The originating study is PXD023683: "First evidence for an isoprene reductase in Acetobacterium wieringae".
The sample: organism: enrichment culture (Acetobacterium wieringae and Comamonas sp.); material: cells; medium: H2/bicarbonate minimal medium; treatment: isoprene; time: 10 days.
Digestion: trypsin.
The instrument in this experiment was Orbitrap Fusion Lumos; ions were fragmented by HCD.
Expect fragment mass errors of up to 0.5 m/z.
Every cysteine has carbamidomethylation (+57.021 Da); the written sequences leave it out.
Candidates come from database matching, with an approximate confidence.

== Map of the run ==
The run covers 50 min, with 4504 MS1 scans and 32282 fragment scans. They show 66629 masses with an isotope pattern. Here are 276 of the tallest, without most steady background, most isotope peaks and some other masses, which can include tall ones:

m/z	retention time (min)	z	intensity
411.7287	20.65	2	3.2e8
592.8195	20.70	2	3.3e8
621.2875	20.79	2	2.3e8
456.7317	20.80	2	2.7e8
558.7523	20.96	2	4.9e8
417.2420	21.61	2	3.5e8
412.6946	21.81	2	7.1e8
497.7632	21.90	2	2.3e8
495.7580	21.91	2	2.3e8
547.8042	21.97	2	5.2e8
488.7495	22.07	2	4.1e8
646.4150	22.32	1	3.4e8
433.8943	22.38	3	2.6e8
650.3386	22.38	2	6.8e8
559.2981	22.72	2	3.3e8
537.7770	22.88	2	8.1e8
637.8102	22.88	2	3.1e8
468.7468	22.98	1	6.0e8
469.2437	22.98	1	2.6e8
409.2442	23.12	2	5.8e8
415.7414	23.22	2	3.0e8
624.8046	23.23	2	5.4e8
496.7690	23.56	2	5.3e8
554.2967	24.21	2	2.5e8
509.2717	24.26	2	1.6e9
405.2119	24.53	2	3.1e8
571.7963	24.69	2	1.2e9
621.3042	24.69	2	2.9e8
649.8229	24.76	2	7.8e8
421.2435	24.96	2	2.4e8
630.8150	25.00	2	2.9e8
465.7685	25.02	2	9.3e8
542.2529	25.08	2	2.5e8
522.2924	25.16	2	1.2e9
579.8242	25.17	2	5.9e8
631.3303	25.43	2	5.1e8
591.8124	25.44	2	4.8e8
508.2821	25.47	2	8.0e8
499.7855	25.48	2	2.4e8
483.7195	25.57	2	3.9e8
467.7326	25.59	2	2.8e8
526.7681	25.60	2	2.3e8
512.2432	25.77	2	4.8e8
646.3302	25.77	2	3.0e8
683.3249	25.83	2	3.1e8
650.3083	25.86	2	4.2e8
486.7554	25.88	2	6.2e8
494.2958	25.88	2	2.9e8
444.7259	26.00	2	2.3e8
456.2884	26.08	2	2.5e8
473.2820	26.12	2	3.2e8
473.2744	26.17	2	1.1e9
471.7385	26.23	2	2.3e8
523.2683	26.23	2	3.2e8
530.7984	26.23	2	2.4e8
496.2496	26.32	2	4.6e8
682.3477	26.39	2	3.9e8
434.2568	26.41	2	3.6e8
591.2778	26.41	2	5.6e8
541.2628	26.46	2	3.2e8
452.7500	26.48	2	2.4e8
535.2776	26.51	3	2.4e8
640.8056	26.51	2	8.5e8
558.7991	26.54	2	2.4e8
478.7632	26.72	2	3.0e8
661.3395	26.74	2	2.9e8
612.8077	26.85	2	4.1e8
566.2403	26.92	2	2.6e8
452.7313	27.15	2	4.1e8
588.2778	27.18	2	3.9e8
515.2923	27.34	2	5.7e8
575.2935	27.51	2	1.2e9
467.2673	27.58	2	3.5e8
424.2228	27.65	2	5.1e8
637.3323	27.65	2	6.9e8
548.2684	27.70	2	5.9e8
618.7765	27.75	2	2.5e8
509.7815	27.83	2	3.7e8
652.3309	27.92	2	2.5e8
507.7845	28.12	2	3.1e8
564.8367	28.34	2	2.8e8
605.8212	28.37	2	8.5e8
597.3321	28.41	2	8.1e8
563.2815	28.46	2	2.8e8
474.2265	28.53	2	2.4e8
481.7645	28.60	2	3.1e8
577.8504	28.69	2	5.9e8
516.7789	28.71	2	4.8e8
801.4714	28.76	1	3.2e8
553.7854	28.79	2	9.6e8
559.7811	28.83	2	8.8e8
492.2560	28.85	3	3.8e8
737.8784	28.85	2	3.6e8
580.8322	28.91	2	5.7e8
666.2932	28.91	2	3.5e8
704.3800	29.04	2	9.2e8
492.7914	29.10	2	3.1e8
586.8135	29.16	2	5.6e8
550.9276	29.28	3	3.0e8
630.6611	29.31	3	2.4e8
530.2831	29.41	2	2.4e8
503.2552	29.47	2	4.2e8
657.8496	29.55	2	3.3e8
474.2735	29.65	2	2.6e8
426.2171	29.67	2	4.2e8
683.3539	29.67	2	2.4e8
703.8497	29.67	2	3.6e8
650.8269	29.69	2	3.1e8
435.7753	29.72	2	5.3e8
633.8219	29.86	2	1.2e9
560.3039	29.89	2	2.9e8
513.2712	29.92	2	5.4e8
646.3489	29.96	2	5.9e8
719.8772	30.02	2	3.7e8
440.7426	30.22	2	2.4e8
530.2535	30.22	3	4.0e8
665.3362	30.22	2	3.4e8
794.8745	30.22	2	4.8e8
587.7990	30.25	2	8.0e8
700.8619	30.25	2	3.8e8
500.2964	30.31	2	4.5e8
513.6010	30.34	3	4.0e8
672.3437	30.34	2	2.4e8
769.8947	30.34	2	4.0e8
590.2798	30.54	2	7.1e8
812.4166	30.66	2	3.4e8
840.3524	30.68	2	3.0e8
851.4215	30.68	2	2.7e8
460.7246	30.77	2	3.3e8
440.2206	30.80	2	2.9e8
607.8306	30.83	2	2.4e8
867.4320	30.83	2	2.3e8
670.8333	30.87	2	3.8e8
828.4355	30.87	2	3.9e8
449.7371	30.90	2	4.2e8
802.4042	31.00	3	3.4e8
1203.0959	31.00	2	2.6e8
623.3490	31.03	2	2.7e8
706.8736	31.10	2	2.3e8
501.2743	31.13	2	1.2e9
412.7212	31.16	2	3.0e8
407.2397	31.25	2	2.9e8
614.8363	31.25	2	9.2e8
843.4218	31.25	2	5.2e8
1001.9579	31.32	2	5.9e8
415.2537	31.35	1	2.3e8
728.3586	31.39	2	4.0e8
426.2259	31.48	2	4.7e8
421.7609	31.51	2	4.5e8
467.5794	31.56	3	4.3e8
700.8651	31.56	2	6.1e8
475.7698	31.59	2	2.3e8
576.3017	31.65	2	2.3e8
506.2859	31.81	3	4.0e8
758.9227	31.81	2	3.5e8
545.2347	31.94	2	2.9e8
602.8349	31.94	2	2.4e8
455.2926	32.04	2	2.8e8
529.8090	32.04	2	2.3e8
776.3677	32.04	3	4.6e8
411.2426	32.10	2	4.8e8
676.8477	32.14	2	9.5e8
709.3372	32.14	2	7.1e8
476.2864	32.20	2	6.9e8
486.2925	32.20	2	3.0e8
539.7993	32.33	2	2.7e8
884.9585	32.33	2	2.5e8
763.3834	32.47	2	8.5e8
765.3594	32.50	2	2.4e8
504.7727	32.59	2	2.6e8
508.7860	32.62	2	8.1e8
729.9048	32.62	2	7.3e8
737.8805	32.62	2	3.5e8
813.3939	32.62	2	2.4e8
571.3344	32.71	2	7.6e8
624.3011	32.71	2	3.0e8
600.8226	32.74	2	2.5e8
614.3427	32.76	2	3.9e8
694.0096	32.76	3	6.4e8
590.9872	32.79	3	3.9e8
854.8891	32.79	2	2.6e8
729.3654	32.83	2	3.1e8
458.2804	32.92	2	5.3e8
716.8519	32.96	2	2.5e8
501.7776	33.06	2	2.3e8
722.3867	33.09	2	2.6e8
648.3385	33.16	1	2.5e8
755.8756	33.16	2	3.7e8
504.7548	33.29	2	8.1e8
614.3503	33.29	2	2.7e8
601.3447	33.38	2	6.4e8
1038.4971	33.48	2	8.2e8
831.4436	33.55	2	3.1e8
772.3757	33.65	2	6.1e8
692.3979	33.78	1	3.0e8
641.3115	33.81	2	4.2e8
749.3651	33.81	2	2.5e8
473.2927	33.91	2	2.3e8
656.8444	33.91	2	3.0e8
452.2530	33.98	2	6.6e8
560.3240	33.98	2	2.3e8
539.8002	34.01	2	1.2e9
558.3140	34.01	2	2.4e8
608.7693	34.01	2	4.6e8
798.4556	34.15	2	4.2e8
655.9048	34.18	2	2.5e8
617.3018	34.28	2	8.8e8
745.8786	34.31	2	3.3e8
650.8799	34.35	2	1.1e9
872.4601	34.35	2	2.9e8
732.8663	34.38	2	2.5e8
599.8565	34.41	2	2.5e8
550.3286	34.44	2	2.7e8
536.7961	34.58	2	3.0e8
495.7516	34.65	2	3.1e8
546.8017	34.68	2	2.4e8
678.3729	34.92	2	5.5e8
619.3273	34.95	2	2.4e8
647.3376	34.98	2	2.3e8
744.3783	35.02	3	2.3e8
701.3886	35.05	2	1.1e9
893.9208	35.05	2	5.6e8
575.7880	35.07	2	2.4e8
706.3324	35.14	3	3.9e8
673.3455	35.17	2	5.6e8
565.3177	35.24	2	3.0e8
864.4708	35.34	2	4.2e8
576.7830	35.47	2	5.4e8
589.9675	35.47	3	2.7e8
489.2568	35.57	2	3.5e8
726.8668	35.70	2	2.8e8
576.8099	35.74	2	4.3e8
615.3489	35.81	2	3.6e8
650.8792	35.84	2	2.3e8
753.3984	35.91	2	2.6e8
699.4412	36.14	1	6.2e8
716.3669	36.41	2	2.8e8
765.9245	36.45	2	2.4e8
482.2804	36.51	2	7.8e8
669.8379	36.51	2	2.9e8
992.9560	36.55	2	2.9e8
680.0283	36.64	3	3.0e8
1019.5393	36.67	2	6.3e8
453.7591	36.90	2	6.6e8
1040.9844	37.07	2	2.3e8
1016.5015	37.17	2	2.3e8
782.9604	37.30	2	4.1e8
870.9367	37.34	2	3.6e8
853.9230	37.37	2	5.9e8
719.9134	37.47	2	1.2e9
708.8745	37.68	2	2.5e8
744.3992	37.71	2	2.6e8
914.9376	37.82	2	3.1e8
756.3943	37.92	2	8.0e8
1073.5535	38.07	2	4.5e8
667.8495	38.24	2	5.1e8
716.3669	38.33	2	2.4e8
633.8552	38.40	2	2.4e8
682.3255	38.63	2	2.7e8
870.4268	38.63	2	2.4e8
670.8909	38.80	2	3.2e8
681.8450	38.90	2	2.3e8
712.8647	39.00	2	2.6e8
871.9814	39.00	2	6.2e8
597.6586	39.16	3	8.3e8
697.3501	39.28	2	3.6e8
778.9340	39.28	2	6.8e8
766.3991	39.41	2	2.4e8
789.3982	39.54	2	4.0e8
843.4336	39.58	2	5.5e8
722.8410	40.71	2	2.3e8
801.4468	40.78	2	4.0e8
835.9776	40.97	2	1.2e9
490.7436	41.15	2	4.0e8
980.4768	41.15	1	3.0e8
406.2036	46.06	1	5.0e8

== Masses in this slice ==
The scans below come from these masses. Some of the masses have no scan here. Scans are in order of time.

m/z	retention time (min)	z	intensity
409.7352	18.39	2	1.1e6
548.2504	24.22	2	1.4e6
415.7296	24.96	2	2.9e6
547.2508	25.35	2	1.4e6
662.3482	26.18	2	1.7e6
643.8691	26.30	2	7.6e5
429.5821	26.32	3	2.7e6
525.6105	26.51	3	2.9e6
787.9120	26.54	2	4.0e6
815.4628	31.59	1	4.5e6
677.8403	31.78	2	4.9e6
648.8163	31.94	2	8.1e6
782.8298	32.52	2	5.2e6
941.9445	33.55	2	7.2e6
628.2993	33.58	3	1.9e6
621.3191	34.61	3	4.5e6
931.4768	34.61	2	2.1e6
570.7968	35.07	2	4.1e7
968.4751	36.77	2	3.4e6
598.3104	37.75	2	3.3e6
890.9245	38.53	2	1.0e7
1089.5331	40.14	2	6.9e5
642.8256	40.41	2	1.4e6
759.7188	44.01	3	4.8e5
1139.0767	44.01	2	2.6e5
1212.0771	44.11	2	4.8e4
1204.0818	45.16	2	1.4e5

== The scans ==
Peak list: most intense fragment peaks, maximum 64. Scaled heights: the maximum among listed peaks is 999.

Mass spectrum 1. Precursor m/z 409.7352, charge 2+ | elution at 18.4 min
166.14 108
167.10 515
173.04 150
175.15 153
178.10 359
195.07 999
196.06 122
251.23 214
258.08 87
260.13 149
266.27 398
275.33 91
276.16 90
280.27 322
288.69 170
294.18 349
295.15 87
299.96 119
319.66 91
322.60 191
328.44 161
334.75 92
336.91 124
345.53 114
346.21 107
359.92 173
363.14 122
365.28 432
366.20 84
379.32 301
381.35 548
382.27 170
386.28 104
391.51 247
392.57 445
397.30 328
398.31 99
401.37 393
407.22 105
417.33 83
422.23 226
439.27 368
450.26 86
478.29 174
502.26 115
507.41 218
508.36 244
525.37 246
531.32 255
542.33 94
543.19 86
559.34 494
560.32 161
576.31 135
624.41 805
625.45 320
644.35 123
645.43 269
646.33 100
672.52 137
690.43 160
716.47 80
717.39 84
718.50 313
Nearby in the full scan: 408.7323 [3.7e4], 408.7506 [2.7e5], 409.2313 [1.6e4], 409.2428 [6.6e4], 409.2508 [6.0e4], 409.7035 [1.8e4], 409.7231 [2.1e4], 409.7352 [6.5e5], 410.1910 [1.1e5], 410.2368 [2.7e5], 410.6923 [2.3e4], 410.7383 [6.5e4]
ID: GHVQHLK
Conf.: confident, 99%
Peak assignments: [(195.07, "b2+"), (624.41, "y5+"), (381.35, "y6++"), (167.10, "a2+"), (559.34, "b5+"), (266.27, "a3+"), (294.18, "b3+"), (397.30, "y3+"), (280.27, "b5++"), (625.45, "y5+ M+1"), (379.32, "y3-H2O+"), (525.37, "y4+"), (508.36, "y4-NH3+"), (422.23, "b4+"), (560.32, "b5+ M+1"), (260.13, "y2+"), (398.31, "y3+ M+1")]

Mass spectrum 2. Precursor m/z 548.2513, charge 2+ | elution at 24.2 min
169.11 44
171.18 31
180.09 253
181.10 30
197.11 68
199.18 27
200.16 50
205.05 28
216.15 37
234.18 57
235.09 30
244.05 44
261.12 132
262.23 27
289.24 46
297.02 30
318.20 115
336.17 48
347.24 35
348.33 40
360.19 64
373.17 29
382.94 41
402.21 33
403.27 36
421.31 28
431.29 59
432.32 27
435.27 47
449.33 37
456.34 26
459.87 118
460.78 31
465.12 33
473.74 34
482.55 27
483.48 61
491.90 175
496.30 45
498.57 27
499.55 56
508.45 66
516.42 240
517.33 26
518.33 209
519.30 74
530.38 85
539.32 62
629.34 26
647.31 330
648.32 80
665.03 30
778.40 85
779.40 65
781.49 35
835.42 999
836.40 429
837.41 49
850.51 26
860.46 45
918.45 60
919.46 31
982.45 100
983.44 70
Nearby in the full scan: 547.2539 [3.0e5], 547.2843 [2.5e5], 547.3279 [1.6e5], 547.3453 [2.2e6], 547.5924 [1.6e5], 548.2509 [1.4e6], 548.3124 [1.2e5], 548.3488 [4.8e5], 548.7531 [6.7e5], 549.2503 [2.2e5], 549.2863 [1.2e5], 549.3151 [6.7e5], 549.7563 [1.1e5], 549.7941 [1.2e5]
ID: IM[Oxidation]GMESAAGGR
Conf.: confident, 99%
Peak assignments: [(835.42, "y9+"), (836.40, "y9+ M+1"), (647.31, "y7+"), (518.33, "y6+"), (491.90, "y10++"), (261.12, "b2+"), (318.20, "b3+"), (982.45, "y10+"), (778.40, "y8+"), (648.32, "y7+ M+1"), (519.30, "y6+ M+1"), (983.44, "y10+ M+1"), (360.19, "y4+"), (289.24, "y3+"), (449.33, "b4+"), (421.31, "a4+"), (629.34, "y7-H2O+")]

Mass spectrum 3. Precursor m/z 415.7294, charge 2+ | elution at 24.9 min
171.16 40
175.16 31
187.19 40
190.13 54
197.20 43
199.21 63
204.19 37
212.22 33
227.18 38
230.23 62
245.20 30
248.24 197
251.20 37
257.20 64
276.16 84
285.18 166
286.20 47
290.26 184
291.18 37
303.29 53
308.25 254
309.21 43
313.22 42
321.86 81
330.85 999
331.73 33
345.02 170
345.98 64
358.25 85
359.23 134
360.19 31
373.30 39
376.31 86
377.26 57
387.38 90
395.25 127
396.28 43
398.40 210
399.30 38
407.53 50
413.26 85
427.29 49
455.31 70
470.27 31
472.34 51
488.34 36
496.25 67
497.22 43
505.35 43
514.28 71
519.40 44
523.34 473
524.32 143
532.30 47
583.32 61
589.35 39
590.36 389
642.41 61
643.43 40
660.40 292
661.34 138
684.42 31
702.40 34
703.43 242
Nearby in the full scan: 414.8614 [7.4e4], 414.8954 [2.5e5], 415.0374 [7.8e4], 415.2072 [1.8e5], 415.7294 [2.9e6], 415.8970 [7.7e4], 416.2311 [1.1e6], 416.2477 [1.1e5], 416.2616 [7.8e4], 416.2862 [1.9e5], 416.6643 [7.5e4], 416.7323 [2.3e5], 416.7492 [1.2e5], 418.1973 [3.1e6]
ID: GLHFQTK
Conf.: confident, 99%
Peak assignments: [(330.85, "y5++"), (523.34, "y4+"), (660.40, "y5+"), (308.25, "b3+"), (248.24, "y2+"), (290.26, "b3-H2O+"), (524.32, "y4+ M+1"), (661.34, "y5+ M+1"), (359.23, "y3-NH3+"), (387.38, "y6++"), (376.31, "y3+"), (358.25, "y3-H2O+"), (321.86, "y5-H2O++"), (455.31, "b4+"), (230.23, "y2-H2O+"), (583.32, "b5+"), (642.41, "y5-H2O+"), (505.35, "y4-H2O+"), (171.16, "b2+"), (684.42, "b6+"), (360.19, "y3-NH3+ M+1")]

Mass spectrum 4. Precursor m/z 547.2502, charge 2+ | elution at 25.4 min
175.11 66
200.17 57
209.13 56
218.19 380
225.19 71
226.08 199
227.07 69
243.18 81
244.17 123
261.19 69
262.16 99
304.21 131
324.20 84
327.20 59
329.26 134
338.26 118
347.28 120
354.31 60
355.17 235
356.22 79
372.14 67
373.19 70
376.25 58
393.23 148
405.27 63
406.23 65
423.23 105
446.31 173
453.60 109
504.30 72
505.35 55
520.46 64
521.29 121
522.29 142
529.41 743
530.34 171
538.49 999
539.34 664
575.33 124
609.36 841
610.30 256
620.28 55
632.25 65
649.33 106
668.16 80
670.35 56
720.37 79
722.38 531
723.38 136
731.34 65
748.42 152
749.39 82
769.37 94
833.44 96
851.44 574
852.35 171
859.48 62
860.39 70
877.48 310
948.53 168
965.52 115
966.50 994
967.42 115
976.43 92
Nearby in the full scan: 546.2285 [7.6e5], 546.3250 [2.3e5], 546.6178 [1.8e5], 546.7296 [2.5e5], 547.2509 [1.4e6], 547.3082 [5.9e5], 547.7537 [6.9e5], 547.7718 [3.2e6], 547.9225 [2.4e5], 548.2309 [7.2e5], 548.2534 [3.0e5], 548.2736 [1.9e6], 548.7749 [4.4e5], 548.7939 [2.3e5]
ID: QNEISEMSR
Conf.: confident, 99%
Peak assignments: [(538.49, "precursor-H2O++"), (609.36, "y5+"), (851.44, "y7+"), (722.38, "y6+"), (610.30, "y5+ M+1"), (355.17, "b3-NH3+"), (226.08, "b2-NH3+"), (852.35, "y7+ M+1"), (393.23, "y3+"), (522.29, "y4+"), (723.38, "y6+ M+1"), (244.17, "y2-H2O+"), (965.52, "y8+"), (262.16, "y2+"), (833.44, "y7-H2O+"), (243.18, "b2+"), (356.22, "b3-NH3+ M+1"), (504.30, "y4-H2O+"), (225.19, "b2-H2O+"), (372.14, "b3+"), (175.11, "y1+"), (354.31, "b3-H2O+"), (376.25, "y3-NH3+")]

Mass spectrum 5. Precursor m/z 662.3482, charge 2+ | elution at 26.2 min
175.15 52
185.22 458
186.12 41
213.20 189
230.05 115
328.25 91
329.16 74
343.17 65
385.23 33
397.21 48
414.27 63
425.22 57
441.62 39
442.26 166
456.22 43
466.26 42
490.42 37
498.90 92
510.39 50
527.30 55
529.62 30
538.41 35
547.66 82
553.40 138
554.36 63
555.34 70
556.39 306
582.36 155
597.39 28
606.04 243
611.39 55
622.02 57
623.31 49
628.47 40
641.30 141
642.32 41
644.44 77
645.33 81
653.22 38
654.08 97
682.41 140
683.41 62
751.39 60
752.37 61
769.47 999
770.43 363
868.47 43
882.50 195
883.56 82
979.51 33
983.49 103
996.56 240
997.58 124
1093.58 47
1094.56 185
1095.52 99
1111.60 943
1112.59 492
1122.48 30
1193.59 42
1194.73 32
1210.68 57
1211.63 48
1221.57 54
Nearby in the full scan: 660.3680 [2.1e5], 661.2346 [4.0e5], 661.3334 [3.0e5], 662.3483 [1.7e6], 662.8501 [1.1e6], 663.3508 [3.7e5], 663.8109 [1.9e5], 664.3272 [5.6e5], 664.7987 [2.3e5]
ID: LVDNISESYRK
Conf.: confident, 99%
Peak assignments: [(769.47, "y6+"), (1111.60, "y9+"), (1112.59, "y9+ M+1"), (185.22, "a2+"), (770.43, "y6+ M+1"), (556.39, "y9++"), (606.04, "y10++"), (996.56, "y8+"), (882.50, "y7+"), (213.20, "b2+"), (1094.56, "y9-NH3+"), (442.26, "b4+"), (682.41, "y5+"), (553.40, "y4+"), (997.58, "y8+ M+1"), (1095.52, "y9-NH3+ M+1"), (498.90, "y8++"), (328.25, "b3+"), (883.56, "y7+ M+1"), (555.34, "b5+"), (414.27, "a4+"), (554.36, "y4+ M+1"), (683.41, "y5+ M+1"), (752.37, "y6-NH3+"), (751.39, "y6-H2O+"), (425.22, "b4-NH3+"), (1210.68, "y10+"), (1211.63, "y10+ M+1"), (1093.58, "y9-H2O+"), (466.26, "y3+"), (1193.59, "y10-NH3+"), (538.41, "b5-NH3+"), (385.23, "y6++"), (979.51, "y8-NH3+"), (1194.73, "y10-NH3+ M+1")]

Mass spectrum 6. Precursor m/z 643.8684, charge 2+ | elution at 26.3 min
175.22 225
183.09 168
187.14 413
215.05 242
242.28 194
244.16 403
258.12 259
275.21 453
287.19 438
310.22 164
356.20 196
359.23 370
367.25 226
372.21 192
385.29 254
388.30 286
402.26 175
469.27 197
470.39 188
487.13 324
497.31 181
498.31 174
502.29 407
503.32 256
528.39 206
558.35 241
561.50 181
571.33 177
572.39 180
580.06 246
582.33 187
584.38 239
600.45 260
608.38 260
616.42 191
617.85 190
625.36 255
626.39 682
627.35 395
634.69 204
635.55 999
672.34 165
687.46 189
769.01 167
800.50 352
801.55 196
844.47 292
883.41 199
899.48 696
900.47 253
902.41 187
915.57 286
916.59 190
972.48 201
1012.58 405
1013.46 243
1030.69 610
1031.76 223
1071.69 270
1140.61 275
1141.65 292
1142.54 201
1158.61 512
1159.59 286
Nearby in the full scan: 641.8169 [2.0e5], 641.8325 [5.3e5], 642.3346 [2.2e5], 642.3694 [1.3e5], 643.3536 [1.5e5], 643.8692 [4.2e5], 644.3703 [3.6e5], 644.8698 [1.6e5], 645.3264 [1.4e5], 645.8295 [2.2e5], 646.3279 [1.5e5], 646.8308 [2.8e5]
ID: KQDDIEAVIKK
Conf.: confident, 99%
Peak assignments: [(899.48, "b8+"), (1030.69, "y9+"), (1158.61, "y10+"), (275.21, "y2+"), (1012.58, "b9+"), (800.50, "y7+"), (487.13, "b4+"), (1141.65, "y10-NH3+"), (915.57, "y8+"), (388.30, "y3+"), (1159.59, "y10+ M+1"), (1140.61, "b10+"), (600.45, "b5+"), (900.47, "b8+ M+1"), (580.06, "y10++"), (1013.46, "b9+ M+1"), (558.35, "y5+"), (1031.76, "y9+ M+1"), (1142.54, "y10-NH3+ M+1"), (469.27, "b4-H2O+ or y4-H2O+"), (801.55, "y7+ M+1"), (372.21, "b3+"), (916.59, "y8+ M+1"), (687.46, "y6+"), (582.33, "b5-H2O+")]

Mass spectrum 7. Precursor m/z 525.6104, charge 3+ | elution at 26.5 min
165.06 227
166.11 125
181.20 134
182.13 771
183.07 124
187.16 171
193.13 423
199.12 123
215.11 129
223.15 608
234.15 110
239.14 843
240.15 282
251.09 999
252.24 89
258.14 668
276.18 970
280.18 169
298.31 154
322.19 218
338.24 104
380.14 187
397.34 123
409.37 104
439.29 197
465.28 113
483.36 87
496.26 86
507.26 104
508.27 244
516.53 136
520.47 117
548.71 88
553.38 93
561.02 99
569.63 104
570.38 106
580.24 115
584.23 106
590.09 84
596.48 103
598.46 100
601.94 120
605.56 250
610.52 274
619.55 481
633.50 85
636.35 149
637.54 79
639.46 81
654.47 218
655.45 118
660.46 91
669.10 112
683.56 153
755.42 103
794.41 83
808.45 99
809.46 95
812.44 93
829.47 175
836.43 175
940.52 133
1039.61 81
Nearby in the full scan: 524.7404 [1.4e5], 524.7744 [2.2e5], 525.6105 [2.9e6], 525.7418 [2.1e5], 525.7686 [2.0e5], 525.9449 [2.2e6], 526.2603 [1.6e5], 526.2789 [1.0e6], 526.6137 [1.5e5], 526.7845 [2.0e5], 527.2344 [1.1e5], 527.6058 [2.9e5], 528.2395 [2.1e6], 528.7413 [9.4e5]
ID: IHASSGTTGKPTVVGY
Conf.: confident, 98%
Peak assignments: [(251.09, "b2+"), (239.14, "y2+"), (182.13, "y1+"), (223.15, "a2+"), (619.55, "b13++"), (610.52, "b13-H2O++"), (322.19, "b3+"), (636.35, "b7-H2O+"), (940.52, "b10+"), (669.10, "b14++"), (409.37, "b4+"), (338.24, "y3+"), (755.42, "b8+"), (561.02, "b12-H2O++"), (812.44, "b9+"), (553.38, "b6+"), (496.26, "b5+"), (794.41, "b9-H2O+"), (637.54, "b7-H2O+ M+1")]

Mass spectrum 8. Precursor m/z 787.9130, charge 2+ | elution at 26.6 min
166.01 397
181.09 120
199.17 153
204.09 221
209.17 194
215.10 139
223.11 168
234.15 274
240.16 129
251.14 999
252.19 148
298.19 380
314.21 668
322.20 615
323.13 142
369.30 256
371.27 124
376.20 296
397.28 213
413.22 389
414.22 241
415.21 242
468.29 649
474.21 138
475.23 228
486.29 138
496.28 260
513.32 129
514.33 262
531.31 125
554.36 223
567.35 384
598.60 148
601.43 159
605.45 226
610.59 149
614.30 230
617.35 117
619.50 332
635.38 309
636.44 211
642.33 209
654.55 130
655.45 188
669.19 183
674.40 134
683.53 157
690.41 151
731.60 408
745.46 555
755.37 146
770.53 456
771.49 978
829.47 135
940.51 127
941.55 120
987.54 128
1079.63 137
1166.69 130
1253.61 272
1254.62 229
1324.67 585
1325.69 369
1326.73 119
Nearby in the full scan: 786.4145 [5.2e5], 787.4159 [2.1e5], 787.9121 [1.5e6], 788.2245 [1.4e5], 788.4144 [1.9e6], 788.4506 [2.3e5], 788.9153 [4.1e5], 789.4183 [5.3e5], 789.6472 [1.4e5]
Same neutral mass as scan 7, at another charge and at about the same time. The peaks in common include scan 7's b2+, b3+, b5+, b8+, b10+ and b13++.
ID: IHASSGTTGKPTVVGY
Conf.: confident, 98%
Peak assignments: [(251.14, "b2+"), (468.29, "a5+"), (322.20, "b3+"), (1324.67, "y14+"), (745.46, "y7-H2O+"), (731.60, "y15++"), (1325.69, "y14+ M+1"), (619.50, "b13++"), (635.38, "y6+"), (1253.61, "y13+"), (496.28, "b5+"), (1254.62, "y13+ M+1"), (223.11, "a2+"), (755.37, "b8+"), (1079.63, "y11+"), (1166.69, "y12+"), (940.51, "b10+"), (617.35, "y6-H2O+")]

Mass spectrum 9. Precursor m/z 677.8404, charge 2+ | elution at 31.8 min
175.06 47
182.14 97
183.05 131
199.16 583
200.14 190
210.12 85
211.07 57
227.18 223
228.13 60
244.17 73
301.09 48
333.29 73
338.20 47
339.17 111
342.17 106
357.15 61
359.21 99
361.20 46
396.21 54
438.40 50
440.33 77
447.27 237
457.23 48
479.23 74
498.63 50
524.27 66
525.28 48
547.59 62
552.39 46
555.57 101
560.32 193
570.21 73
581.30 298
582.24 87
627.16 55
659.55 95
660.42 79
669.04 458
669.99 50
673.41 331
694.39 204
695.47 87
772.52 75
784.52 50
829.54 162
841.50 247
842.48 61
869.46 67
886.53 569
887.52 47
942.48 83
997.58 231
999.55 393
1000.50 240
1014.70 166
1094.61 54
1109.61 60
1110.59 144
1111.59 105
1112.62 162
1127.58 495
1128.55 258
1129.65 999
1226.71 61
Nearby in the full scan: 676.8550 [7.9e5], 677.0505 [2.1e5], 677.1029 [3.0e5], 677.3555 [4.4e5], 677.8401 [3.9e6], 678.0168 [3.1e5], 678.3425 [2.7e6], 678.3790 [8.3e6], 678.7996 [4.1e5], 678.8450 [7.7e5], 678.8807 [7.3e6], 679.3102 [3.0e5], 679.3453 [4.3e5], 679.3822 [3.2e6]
ID: QVQGTFLGYGER
Conf.: confident, 99%
Peak assignments: [(1127.58, "y10+"), (669.04, "precursor-H2O++"), (999.55, "y9+"), (581.30, "y5+"), (1128.55, "y10+ M+1"), (841.50, "y7+"), (1000.50, "y9+ M+1"), (694.39, "y6+"), (1110.59, "y10-NH3+"), (339.17, "b3-NH3+"), (1111.59, "y10-NH3+ M+1"), (695.47, "y6+ M+1"), (582.24, "y5+ M+1"), (210.12, "b2-H2O+"), (942.48, "y8+"), (524.27, "y4+"), (1226.71, "y11+"), (842.48, "y7+ M+1"), (1109.61, "y10-H2O+"), (228.13, "b2+"), (396.21, "b4-NH3+"), (338.20, "b3-H2O+"), (175.06, "y1+"), (361.20, "y3+")]

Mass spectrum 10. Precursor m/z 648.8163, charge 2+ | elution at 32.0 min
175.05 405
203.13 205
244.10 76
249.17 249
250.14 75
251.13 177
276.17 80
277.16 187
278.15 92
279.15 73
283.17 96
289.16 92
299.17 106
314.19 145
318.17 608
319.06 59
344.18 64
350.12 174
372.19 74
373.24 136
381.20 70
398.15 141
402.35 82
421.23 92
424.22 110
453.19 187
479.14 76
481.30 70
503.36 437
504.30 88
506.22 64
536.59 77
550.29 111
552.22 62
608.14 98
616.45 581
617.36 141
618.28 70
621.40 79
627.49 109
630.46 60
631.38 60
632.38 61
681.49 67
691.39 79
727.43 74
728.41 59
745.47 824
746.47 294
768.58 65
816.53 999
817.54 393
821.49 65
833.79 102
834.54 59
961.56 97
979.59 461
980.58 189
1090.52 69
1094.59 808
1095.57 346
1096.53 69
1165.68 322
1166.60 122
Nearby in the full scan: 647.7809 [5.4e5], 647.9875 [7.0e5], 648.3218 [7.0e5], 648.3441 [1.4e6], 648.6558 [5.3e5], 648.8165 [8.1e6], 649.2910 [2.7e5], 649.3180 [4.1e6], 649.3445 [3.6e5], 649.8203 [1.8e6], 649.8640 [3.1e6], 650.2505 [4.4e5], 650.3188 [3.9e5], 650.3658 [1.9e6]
ID: MADYAEITINR
Conf.: confident, 99%
Peak assignments: [(816.53, "y7+"), (745.47, "y6+"), (1094.59, "y9+"), (318.17, "b3+"), (616.45, "y5+"), (979.59, "y8+"), (503.36, "y4+"), (175.05, "a2+ or y1+"), (817.54, "y7+ M+1"), (1095.57, "y9+ M+1"), (1165.68, "y10+"), (746.47, "y6+ M+1"), (203.13, "b2+"), (980.58, "y8+ M+1"), (453.19, "a4+"), (617.36, "y5+ M+1"), (373.24, "y6++"), (1166.60, "y10+ M+1"), (961.56, "y8-H2O+"), (289.16, "y2+"), (504.30, "y4+ M+1"), (402.35, "y3+"), (727.43, "y6-H2O+"), (481.30, "b4+"), (552.22, "b5+")]

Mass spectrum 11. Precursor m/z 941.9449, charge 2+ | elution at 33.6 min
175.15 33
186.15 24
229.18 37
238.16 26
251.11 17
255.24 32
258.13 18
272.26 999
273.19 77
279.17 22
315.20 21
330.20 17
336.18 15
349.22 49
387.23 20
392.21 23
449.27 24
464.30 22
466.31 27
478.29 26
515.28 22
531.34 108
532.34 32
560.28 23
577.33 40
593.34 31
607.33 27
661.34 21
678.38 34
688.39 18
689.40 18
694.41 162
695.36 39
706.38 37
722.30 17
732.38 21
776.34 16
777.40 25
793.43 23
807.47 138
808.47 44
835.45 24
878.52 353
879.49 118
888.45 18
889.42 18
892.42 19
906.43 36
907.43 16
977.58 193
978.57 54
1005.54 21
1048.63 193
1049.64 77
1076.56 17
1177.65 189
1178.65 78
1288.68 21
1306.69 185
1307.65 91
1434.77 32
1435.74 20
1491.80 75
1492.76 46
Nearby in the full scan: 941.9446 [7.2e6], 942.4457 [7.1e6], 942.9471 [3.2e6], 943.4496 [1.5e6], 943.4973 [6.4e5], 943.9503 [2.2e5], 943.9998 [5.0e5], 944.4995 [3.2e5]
ID: LDYGQEEAVALYGSDPR
Conf.: confident, 99%
Peak assignments: [(272.26, "y2+"), (878.52, "y8+"), (1048.63, "y10+"), (977.58, "y9+"), (1177.65, "y11+"), (1306.69, "y12+"), (694.41, "y6+"), (807.47, "y7+"), (879.49, "y8+ M+1"), (531.34, "y5+"), (1307.65, "y12+ M+1"), (1178.65, "y11+ M+1"), (1049.64, "y10+ M+1"), (1491.80, "y14+"), (978.57, "y9+ M+1"), (1492.76, "y14+ M+1"), (808.47, "y7+ M+1"), (577.33, "b5+"), (695.36, "y6+ M+1"), (229.18, "b2+"), (706.38, "b6+"), (906.43, "b8+"), (678.38, "a6+"), (175.15, "y1+"), (532.34, "y5+ M+1"), (1434.77, "y13+"), (255.24, "y2-NH3+"), (835.45, "b7+"), (449.27, "b4+"), (560.28, "b5-NH3+"), (392.21, "b3+"), (1005.54, "b9+"), (1288.68, "y12-H2O+"), (1435.74, "y13+ M+1"), (387.23, "y3+"), (689.40, "b6-NH3+"), (889.42, "b8-NH3+"), (888.45, "b8-H2O+"), (688.39, "b6-H2O+"), (1076.56, "b10+"), (907.43, "b8+ M+1")]

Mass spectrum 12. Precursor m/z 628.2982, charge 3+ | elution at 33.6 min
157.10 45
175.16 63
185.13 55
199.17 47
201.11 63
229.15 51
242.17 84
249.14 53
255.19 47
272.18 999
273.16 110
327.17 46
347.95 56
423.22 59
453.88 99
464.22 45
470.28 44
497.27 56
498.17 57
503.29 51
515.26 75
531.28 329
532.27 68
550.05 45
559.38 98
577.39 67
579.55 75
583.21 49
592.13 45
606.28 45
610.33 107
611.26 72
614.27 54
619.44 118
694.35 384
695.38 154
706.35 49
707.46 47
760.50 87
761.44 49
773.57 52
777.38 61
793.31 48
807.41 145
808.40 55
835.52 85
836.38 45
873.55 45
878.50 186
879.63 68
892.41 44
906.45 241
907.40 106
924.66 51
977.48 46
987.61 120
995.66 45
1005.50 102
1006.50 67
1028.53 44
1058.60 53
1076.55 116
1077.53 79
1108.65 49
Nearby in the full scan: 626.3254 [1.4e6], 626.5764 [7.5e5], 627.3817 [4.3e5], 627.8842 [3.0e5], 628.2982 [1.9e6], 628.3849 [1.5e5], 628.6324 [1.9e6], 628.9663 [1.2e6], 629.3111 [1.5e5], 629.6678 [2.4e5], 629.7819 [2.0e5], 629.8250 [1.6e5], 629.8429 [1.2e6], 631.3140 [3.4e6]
Same neutral mass as scan 11, at another charge and at about the same time. The peaks in common include scan 11's b10+, y1+, y2+, y5+, y6+, y7+, y8+ and y9+.
ID: LDYGQEEAVALYGSDPR
Conf.: confident, 99%
Peak assignments: [(272.18, "y2+"), (694.35, "y6+"), (531.28, "y5+"), (906.45, "b8+"), (878.50, "y8+"), (695.38, "y6+ M+1"), (807.41, "y7+"), (1076.55, "b10+"), (907.40, "b8+ M+1"), (1005.50, "b9+"), (453.88, "b8++"), (559.38, "b5-H2O+"), (835.52, "b7+"), (1077.53, "b10+ M+1"), (532.27, "y5+ M+1"), (879.63, "y8+ M+1"), (577.39, "b5+"), (1006.50, "b9+ M+1"), (175.16, "y1+"), (201.11, "a2+"), (808.40, "y7+ M+1"), (503.29, "b9++"), (229.15, "b2+"), (706.35, "b6+"), (255.19, "y2-NH3+"), (977.48, "y9+"), (836.38, "b7+ M+1")]

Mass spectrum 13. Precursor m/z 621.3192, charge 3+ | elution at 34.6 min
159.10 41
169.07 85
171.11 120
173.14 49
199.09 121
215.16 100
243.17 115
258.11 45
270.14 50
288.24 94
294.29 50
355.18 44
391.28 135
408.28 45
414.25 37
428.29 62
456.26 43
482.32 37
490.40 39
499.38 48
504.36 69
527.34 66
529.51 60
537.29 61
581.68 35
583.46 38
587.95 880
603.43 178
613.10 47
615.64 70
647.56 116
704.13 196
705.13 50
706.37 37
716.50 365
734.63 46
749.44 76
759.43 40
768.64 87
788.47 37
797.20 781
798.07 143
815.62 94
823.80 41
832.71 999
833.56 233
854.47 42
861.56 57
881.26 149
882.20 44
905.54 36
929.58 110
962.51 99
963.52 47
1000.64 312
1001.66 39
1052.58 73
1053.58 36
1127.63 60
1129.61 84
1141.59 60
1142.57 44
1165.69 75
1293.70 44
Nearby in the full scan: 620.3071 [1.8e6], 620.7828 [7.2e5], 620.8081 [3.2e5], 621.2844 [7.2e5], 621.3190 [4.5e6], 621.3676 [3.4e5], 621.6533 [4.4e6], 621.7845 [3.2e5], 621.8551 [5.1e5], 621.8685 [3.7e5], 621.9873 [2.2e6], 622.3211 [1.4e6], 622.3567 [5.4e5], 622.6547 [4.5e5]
ID: TPAGEIQLFRPDENFK
Conf.: confident, 99%
Peak assignments: [(832.71, "y14++"), (587.95, "y15+++"), (797.20, "y13++"), (704.13, "y11++"), (881.26, "y15++"), (391.28, "y3-NH3+"), (199.09, "b2+"), (171.11, "a2+"), (647.56, "y10++"), (768.64, "y12++"), (749.44, "y6+"), (1165.69, "y9+"), (1052.58, "y8+"), (428.29, "a5+"), (537.29, "y4+"), (294.29, "y2+"), (270.14, "b3+"), (408.28, "y3+"), (1293.70, "y10+"), (456.26, "b5+"), (583.46, "y9++"), (1053.58, "y8+ M+1"), (905.54, "y7+")]

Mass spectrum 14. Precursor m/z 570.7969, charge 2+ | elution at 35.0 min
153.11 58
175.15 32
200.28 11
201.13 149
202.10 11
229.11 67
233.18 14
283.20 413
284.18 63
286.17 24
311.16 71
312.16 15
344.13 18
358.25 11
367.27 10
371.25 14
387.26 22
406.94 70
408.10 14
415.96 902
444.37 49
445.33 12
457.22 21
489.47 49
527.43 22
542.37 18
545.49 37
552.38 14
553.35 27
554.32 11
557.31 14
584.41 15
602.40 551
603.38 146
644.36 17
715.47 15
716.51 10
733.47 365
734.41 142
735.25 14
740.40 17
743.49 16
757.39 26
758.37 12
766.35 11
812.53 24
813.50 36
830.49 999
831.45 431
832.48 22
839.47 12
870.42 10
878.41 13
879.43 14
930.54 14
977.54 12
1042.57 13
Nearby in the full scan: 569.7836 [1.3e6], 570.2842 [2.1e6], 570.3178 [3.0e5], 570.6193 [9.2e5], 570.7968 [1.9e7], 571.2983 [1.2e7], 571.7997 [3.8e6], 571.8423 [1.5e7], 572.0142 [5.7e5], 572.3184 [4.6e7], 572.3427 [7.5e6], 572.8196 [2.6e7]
ID: YFPMGTGLVR
Conf.: confident, 99%
Peak assignments: [(830.49, "y8+"), (415.96, "y8++"), (602.40, "y6+"), (831.45, "y8+ M+1"), (283.20, "a2+"), (733.47, "y7+"), (603.38, "y6+ M+1"), (734.41, "y7+ M+1"), (311.16, "b2+"), (406.94, "y8-H2O++"), (489.47, "y9++"), (444.37, "y4+"), (545.49, "y5+"), (813.50, "y8-NH3+"), (175.15, "y1+"), (812.53, "y8-H2O+"), (387.26, "y3+"), (527.43, "y5-H2O+"), (445.33, "y4+ M+1")]

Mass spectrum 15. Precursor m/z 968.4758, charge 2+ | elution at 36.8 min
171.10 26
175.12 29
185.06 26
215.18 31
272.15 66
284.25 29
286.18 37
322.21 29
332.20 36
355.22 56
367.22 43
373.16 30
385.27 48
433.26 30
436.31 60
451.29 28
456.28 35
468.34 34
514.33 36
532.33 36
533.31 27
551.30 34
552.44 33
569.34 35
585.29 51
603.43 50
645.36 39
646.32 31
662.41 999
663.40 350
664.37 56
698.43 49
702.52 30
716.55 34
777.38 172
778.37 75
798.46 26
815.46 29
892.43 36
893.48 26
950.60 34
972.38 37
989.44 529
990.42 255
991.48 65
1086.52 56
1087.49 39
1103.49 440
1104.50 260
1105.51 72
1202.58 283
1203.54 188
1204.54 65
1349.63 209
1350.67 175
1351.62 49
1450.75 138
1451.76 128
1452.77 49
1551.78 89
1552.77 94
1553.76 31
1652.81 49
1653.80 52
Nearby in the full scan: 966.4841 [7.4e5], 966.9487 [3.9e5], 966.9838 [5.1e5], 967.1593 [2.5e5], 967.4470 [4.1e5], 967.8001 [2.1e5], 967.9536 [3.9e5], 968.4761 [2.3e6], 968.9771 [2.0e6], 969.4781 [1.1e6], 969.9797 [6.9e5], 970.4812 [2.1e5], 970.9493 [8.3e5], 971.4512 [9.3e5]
ID: LGITTTFVNPDDPENFR
Conf.: confident, 99%
Peak assignments: [(662.41, "y5+"), (989.44, "y8+"), (1103.49, "y9+"), (663.40, "y5+ M+1"), (1202.58, "y10+"), (1104.50, "y9+ M+1"), (990.42, "y8+ M+1"), (1349.63, "y11+"), (1203.54, "y10+ M+1"), (1350.67, "y11+ M+1"), (777.38, "y6+"), (1450.75, "y12+"), (1451.76, "y12+ M+1"), (1552.77, "y13+ M+1"), (1551.78, "y13+"), (778.37, "y6+ M+1"), (436.31, "y3+"), (1086.52, "y9-NH3+"), (1653.80, "y14+ M+1"), (1652.81, "y14+"), (385.27, "b4+"), (367.22, "b4-H2O+"), (645.36, "y5-NH3+"), (1087.49, "y9-NH3+ M+1"), (972.38, "y8-NH3+"), (892.43, "y7+"), (569.34, "b6-H2O+"), (468.34, "b5-H2O+"), (716.55, "b7-H2O+"), (322.21, "y2+"), (815.46, "b8-H2O+"), (175.12, "y1+"), (284.25, "b3+"), (893.48, "y7+ M+1"), (171.10, "b2+")]

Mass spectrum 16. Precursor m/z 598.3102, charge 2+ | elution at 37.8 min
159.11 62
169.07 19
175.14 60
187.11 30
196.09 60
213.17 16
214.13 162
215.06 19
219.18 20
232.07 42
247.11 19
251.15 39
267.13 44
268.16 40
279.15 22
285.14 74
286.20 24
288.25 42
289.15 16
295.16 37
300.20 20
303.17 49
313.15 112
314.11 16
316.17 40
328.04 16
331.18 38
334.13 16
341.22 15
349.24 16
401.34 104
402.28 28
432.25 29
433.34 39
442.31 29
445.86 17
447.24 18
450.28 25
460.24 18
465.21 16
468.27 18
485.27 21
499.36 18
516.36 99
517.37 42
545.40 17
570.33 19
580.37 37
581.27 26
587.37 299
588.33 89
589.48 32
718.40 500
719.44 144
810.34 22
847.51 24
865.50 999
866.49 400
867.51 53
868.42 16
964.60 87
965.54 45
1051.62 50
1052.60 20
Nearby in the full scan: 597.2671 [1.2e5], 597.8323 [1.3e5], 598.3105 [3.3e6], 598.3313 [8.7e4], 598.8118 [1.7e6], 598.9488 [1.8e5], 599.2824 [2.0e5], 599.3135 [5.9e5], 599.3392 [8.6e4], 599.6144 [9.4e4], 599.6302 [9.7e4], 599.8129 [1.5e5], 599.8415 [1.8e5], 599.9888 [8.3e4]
ID: GSSVFMADLIR
Conf.: confident, 99%
Peak assignments: [(865.50, "y7+"), (718.40, "y6+"), (866.49, "y7+ M+1"), (587.37, "y5+"), (214.13, "b3-H2O+"), (719.44, "y6+ M+1"), (313.15, "b4-H2O+"), (401.34, "y3+"), (516.36, "y4+"), (588.33, "y5+ M+1"), (964.60, "y8+"), (175.14, "y1+"), (1051.62, "y9+"), (303.17, "a4+"), (965.54, "y8+ M+1"), (288.25, "y2+"), (517.37, "y4+ M+1"), (232.07, "b3+"), (433.34, "y7++"), (331.18, "b4+"), (402.28, "y3+ M+1"), (450.28, "a5+"), (847.51, "y7-H2O+"), (1052.60, "y9+ M+1")]

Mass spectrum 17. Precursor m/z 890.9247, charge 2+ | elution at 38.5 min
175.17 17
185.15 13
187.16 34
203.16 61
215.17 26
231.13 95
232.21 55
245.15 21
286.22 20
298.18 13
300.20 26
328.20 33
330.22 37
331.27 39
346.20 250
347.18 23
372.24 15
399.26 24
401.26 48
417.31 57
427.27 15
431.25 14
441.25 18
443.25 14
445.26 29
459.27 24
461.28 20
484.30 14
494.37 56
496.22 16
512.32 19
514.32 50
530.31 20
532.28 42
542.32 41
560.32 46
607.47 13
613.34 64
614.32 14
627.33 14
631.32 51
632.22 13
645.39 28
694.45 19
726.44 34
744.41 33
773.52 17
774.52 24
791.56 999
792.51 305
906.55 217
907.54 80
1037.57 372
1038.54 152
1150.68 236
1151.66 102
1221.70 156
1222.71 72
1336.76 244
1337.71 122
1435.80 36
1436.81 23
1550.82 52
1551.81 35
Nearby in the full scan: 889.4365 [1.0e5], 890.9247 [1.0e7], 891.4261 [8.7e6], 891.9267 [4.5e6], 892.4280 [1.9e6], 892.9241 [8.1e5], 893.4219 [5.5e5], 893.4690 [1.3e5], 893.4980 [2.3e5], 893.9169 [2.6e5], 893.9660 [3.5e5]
ID: TEDVDALMDPSLYVGR
Conf.: confident, 99%
Peak assignments: [(791.56, "y7+"), (1037.57, "y9+"), (792.51, "y7+ M+1"), (346.20, "b3+"), (1336.76, "y12+"), (1150.68, "y10+"), (906.55, "y8+"), (1221.70, "y11+"), (1038.54, "y9+ M+1"), (1337.71, "y12+ M+1"), (1151.66, "y10+ M+1"), (231.13, "b2+"), (907.54, "y8+ M+1"), (1222.71, "y11+ M+1"), (613.34, "b6-H2O+"), (203.16, "a2+"), (417.31, "a4+"), (494.37, "y4+"), (232.21, "y2+"), (1550.82, "y14+"), (631.32, "b6+"), (560.32, "b5+"), (532.28, "a5+"), (542.32, "b5-H2O+"), (331.27, "y3+"), (1435.80, "y13+"), (1551.81, "y14+ M+1"), (726.44, "b7-H2O+"), (744.41, "b7+"), (328.20, "b3-H2O+"), (445.26, "b4+"), (215.17, "y2-NH3+"), (774.52, "y7-NH3+"), (1436.81, "y13+ M+1"), (694.45, "y6+"), (175.17, "y1+"), (773.52, "y7-H2O+"), (427.27, "b4-H2O+"), (607.47, "y5+"), (632.22, "b6+ M+1")]

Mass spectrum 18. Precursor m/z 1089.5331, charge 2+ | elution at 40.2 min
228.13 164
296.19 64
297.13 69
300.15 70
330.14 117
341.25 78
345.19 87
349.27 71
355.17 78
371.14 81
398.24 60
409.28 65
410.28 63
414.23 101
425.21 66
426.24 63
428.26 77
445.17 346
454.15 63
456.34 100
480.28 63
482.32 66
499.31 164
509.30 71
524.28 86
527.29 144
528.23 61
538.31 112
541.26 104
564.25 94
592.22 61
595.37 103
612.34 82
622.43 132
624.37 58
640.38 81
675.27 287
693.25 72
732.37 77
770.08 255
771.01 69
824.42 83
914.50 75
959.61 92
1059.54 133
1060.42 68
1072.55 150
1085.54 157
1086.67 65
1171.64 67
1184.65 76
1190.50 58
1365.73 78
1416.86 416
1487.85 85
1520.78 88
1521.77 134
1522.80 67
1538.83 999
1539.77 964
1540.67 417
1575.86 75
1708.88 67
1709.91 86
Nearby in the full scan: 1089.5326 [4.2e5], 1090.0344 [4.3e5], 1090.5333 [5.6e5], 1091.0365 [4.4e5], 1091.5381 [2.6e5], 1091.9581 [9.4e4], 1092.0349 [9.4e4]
ID: GVALEGIPGEAVNFTQDMAMK
Conf.: confident, 99%
Peak assignments: [(1538.83, "y14+"), (1539.77, "y14+ M+1"), (770.08, "y14++"), (499.31, "a6+"), (228.13, "b3+"), (1085.54, "y9+"), (527.29, "b6+"), (1521.77, "y14-NH3+"), (622.43, "b7-H2O+"), (595.37, "y5+"), (1520.78, "y14-H2O+"), (1709.91, "y16+ M+1"), (824.42, "y7+"), (612.34, "a7+"), (640.38, "b7+"), (341.25, "b4+"), (1184.65, "y10+"), (509.30, "b6-H2O+"), (349.27, "y3+"), (1708.88, "y16+"), (1522.80, "y14-NH3+ M+1"), (1086.67, "y9+ M+1"), (480.28, "y4+"), (528.23, "b6+ M+1"), (1190.50, "b13-NH3+")]

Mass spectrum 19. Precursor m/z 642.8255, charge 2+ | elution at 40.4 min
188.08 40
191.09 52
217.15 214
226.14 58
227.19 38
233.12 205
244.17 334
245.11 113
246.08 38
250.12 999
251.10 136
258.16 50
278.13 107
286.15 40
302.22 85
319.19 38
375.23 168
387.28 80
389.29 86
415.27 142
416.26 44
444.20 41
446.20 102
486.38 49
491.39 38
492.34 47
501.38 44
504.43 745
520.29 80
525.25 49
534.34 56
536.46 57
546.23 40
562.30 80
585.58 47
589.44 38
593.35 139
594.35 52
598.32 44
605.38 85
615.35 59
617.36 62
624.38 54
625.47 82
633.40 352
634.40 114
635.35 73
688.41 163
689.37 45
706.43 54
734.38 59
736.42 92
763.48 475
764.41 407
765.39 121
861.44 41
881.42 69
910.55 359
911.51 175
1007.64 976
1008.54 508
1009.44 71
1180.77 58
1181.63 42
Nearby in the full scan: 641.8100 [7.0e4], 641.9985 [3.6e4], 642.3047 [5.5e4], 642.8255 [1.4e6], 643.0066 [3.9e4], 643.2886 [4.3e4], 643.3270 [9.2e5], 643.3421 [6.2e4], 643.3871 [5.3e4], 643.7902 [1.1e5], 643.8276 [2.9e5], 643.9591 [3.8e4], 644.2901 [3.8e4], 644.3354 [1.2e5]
ID: NYPFGLFAMPK
Conf.: confident, 99%
Peak assignments: [(250.12, "a2+"), (1007.64, "y9+"), (504.43, "y9++"), (1008.54, "y9+ M+1"), (763.48, "y7+"), (910.55, "y8+"), (633.40, "precursor-H2O++"), (244.17, "y2+"), (911.51, "y8+ M+1"), (375.23, "b3+ or y3+"), (688.41, "y6-H2O+"), (593.35, "y5+"), (278.13, "b2+"), (446.20, "y4+"), (562.30, "b5-NH3+"), (226.14, "y2-H2O+"), (706.43, "y6+"), (594.35, "y5+ M+1")]

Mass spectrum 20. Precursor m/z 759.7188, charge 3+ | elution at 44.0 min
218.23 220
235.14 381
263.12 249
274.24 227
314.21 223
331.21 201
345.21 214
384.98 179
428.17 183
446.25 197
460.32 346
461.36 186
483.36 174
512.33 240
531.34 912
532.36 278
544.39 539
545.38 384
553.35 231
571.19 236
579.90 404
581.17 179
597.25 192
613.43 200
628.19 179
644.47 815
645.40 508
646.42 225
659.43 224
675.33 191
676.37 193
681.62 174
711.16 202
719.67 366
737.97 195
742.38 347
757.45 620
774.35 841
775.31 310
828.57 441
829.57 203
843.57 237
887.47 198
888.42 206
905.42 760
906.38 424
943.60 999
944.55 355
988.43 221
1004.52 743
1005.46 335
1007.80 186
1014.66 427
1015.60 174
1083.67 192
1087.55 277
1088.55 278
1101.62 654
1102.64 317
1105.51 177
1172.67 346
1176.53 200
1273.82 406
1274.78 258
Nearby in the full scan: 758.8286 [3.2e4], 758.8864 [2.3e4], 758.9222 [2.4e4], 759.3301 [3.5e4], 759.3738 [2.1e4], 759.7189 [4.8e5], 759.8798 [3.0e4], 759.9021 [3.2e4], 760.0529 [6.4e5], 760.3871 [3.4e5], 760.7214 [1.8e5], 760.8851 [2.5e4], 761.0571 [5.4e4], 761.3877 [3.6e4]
ID: VYGPDGGQMVTASADALIAEIAK
Conf.: confident, 99%
Peak assignments: [(943.60, "y9+"), (531.34, "y5+"), (774.35, "b8+"), (644.47, "y6+"), (905.42, "b9+"), (1004.52, "b10+"), (1101.62, "y11+"), (757.45, "y7+"), (544.39, "b11-H2O++"), (828.57, "y8+"), (1014.66, "y10+"), (906.38, "b9+ M+1"), (1273.82, "y13+"), (579.90, "b12-H2O++"), (235.14, "a2+"), (944.55, "y9+ M+1"), (460.32, "y4+"), (1172.67, "y12+"), (1005.46, "b10+ M+1"), (1102.64, "y11+ M+1"), (775.31, "b8+ M+1"), (1088.55, "b11-NH3+"), (1087.55, "b11-H2O+"), (1274.78, "y13+ M+1"), (263.12, "b2+"), (553.35, "b11++"), (314.21, "y3-NH3+"), (218.23, "y2+"), (888.42, "b9-NH3+"), (829.57, "y8+ M+1"), (331.21, "y3+"), (1176.53, "b12+"), (887.47, "b9-H2O+"), (1083.67, "y11-H2O+"), (1105.51, "b11+"), (1015.60, "y10+ M+1")]

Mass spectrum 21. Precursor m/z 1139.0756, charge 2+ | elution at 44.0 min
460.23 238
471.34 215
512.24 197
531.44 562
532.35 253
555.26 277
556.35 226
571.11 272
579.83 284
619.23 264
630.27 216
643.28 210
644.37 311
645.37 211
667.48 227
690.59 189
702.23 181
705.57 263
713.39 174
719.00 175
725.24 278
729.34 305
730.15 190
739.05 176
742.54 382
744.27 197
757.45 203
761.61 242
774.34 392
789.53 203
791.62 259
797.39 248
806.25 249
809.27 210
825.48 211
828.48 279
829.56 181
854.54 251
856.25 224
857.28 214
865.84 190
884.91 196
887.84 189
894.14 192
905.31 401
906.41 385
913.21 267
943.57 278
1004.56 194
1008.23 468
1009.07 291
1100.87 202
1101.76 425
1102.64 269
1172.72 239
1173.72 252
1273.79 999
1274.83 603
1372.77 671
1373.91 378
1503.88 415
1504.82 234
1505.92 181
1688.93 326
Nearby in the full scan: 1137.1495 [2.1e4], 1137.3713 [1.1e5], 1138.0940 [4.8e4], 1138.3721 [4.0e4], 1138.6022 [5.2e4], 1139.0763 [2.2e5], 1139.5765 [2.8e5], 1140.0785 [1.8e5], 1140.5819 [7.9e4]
The same neutral mass as scan 20, in a different charge state and at about the same time. Shared peaks include that scan's y5+, y6+, y7+, y8+, y9+, y11+, y12+ and y13+.
ID: VYGPDGGQMVTASADALIAEIAK
Conf.: confident, 99%
Peak assignments: [(1273.79, "y13+"), (1372.77, "y14+"), (1274.83, "y13+ M+1"), (531.44, "y5+"), (1008.23, "y21++"), (1101.76, "y11+"), (1503.88, "y15+"), (905.31, "b9+"), (774.34, "b8+"), (1373.91, "y14+ M+1"), (1688.93, "y17+"), (644.37, "y6+"), (828.48, "y8+"), (943.57, "y9+"), (571.11, "b6-H2O+"), (1102.64, "y11+ M+1"), (1172.72, "y12+"), (460.23, "y4+"), (1504.82, "y15+ M+1"), (757.45, "y7+"), (1004.56, "b10+"), (829.56, "y8+ M+1")]

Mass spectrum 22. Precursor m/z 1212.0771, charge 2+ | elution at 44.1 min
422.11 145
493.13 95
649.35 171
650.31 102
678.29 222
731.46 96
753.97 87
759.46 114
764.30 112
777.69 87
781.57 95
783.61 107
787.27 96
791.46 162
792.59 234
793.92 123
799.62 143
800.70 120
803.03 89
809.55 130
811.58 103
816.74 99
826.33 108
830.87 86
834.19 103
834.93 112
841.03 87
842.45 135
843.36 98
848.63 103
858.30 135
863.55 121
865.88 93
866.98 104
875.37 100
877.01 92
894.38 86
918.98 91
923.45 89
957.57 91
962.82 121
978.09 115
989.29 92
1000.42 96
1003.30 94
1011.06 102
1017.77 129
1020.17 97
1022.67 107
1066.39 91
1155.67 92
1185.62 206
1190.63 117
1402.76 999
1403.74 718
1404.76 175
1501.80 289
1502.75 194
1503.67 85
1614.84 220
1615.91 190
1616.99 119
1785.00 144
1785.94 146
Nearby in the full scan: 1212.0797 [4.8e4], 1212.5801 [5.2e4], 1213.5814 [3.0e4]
ID: EYM[Oxidation]AQGLLVPDDLVVDMVEDR
Conf.: confident, 99%
Peak assignments: [(1402.76, "y12+"), (1403.74, "y12+ M+1"), (1501.80, "y13+"), (678.29, "b6-H2O+"), (1614.84, "y14+"), (1502.75, "y13+ M+1"), (1615.91, "y14+ M+1"), (649.35, "y5+"), (791.46, "b7-H2O+"), (1785.94, "y16+ M+1"), (1785.00, "y16+"), (809.55, "b7+"), (863.55, "y7+"), (1190.63, "y10+"), (764.30, "y6+"), (1066.39, "y19++")]

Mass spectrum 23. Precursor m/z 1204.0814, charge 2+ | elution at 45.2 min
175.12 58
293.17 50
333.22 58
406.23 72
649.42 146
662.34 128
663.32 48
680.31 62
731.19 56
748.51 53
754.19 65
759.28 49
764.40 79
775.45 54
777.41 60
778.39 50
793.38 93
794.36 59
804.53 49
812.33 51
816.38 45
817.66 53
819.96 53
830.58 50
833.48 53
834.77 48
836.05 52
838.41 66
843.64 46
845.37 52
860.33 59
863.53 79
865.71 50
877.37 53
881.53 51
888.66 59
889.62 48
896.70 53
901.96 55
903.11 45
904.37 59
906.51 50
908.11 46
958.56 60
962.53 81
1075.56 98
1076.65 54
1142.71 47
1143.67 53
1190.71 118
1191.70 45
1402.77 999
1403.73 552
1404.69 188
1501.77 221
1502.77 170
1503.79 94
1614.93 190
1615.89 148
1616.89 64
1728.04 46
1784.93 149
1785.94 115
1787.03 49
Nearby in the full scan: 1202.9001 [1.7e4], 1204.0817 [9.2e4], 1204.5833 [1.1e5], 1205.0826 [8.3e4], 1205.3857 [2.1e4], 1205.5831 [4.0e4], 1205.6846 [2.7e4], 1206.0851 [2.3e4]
Against scan 22, this peptide measures about 15.99 Da lighter. Shared peaks include scan 22's y5+, y6+, y7+, y10+, y12+, y13+, y14+ and y16+. Shifted by that mass: that scan's b7+ to 793.38.
ID: EYMAQGLLVPDDLVVDMVEDR
Conf.: confident, 99%
Peak assignments: [(1402.77, "y12+"), (1403.73, "y12+ M+1"), (1501.77, "y13+"), (1614.93, "y14+"), (1502.77, "y13+ M+1"), (1784.93, "y16+"), (1615.89, "y14+ M+1"), (649.42, "y5+"), (662.34, "b6-H2O+"), (1190.71, "y10+"), (1785.94, "y16+ M+1"), (1075.56, "y9+"), (793.38, "b7+"), (962.53, "y8+"), (764.40, "y6+"), (863.53, "y7+"), (406.23, "b3-H2O+"), (680.31, "b6+"), (794.36, "b7+ M+1"), (175.12, "y1+"), (775.45, "b7-H2O+"), (1076.65, "y9+ M+1"), (845.37, "y7-H2O+"), (293.17, "b2+"), (906.51, "b8+"), (1728.04, "y15+"), (1191.70, "y10+ M+1")]

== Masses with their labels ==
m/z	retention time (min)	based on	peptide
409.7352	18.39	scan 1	GHVQHLK
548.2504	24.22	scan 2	IM[Oxidation]GMESAAGGR
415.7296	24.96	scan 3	GLHFQTK
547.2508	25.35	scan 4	QNEISEMSR
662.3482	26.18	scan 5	LVDNISESYRK
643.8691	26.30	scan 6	KQDDIEAVIKK
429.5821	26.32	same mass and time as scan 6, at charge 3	KQDDIEAVIKK
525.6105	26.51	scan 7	IHASSGTTGKPTVVGY
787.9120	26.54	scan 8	IHASSGTTGKPTVVGY
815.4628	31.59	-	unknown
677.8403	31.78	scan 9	QVQGTFLGYGER
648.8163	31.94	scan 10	MADYAEITINR
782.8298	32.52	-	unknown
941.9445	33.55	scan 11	LDYGQEEAVALYGSDPR
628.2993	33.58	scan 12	LDYGQEEAVALYGSDPR
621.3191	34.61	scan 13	TPAGEIQLFRPDENFK
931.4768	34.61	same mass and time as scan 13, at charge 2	TPAGEIQLFRPDENFK
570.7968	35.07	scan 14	YFPMGTGLVR
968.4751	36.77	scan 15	LGITTTFVNPDDPENFR
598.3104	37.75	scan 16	GSSVFMADLIR
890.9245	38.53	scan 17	TEDVDALMDPSLYVGR
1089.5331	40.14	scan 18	GVALEGIPGEAVNFTQDMAMK
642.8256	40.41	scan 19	NYPFGLFAMPK
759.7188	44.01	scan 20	VYGPDGGQMVTASADALIAEIAK
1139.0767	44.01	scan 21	VYGPDGGQMVTASADALIAEIAK
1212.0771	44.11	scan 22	EYM[Oxidation]AQGLLVPDDLVVDMVEDR
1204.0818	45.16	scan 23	EYMAQGLLVPDDLVVDMVEDR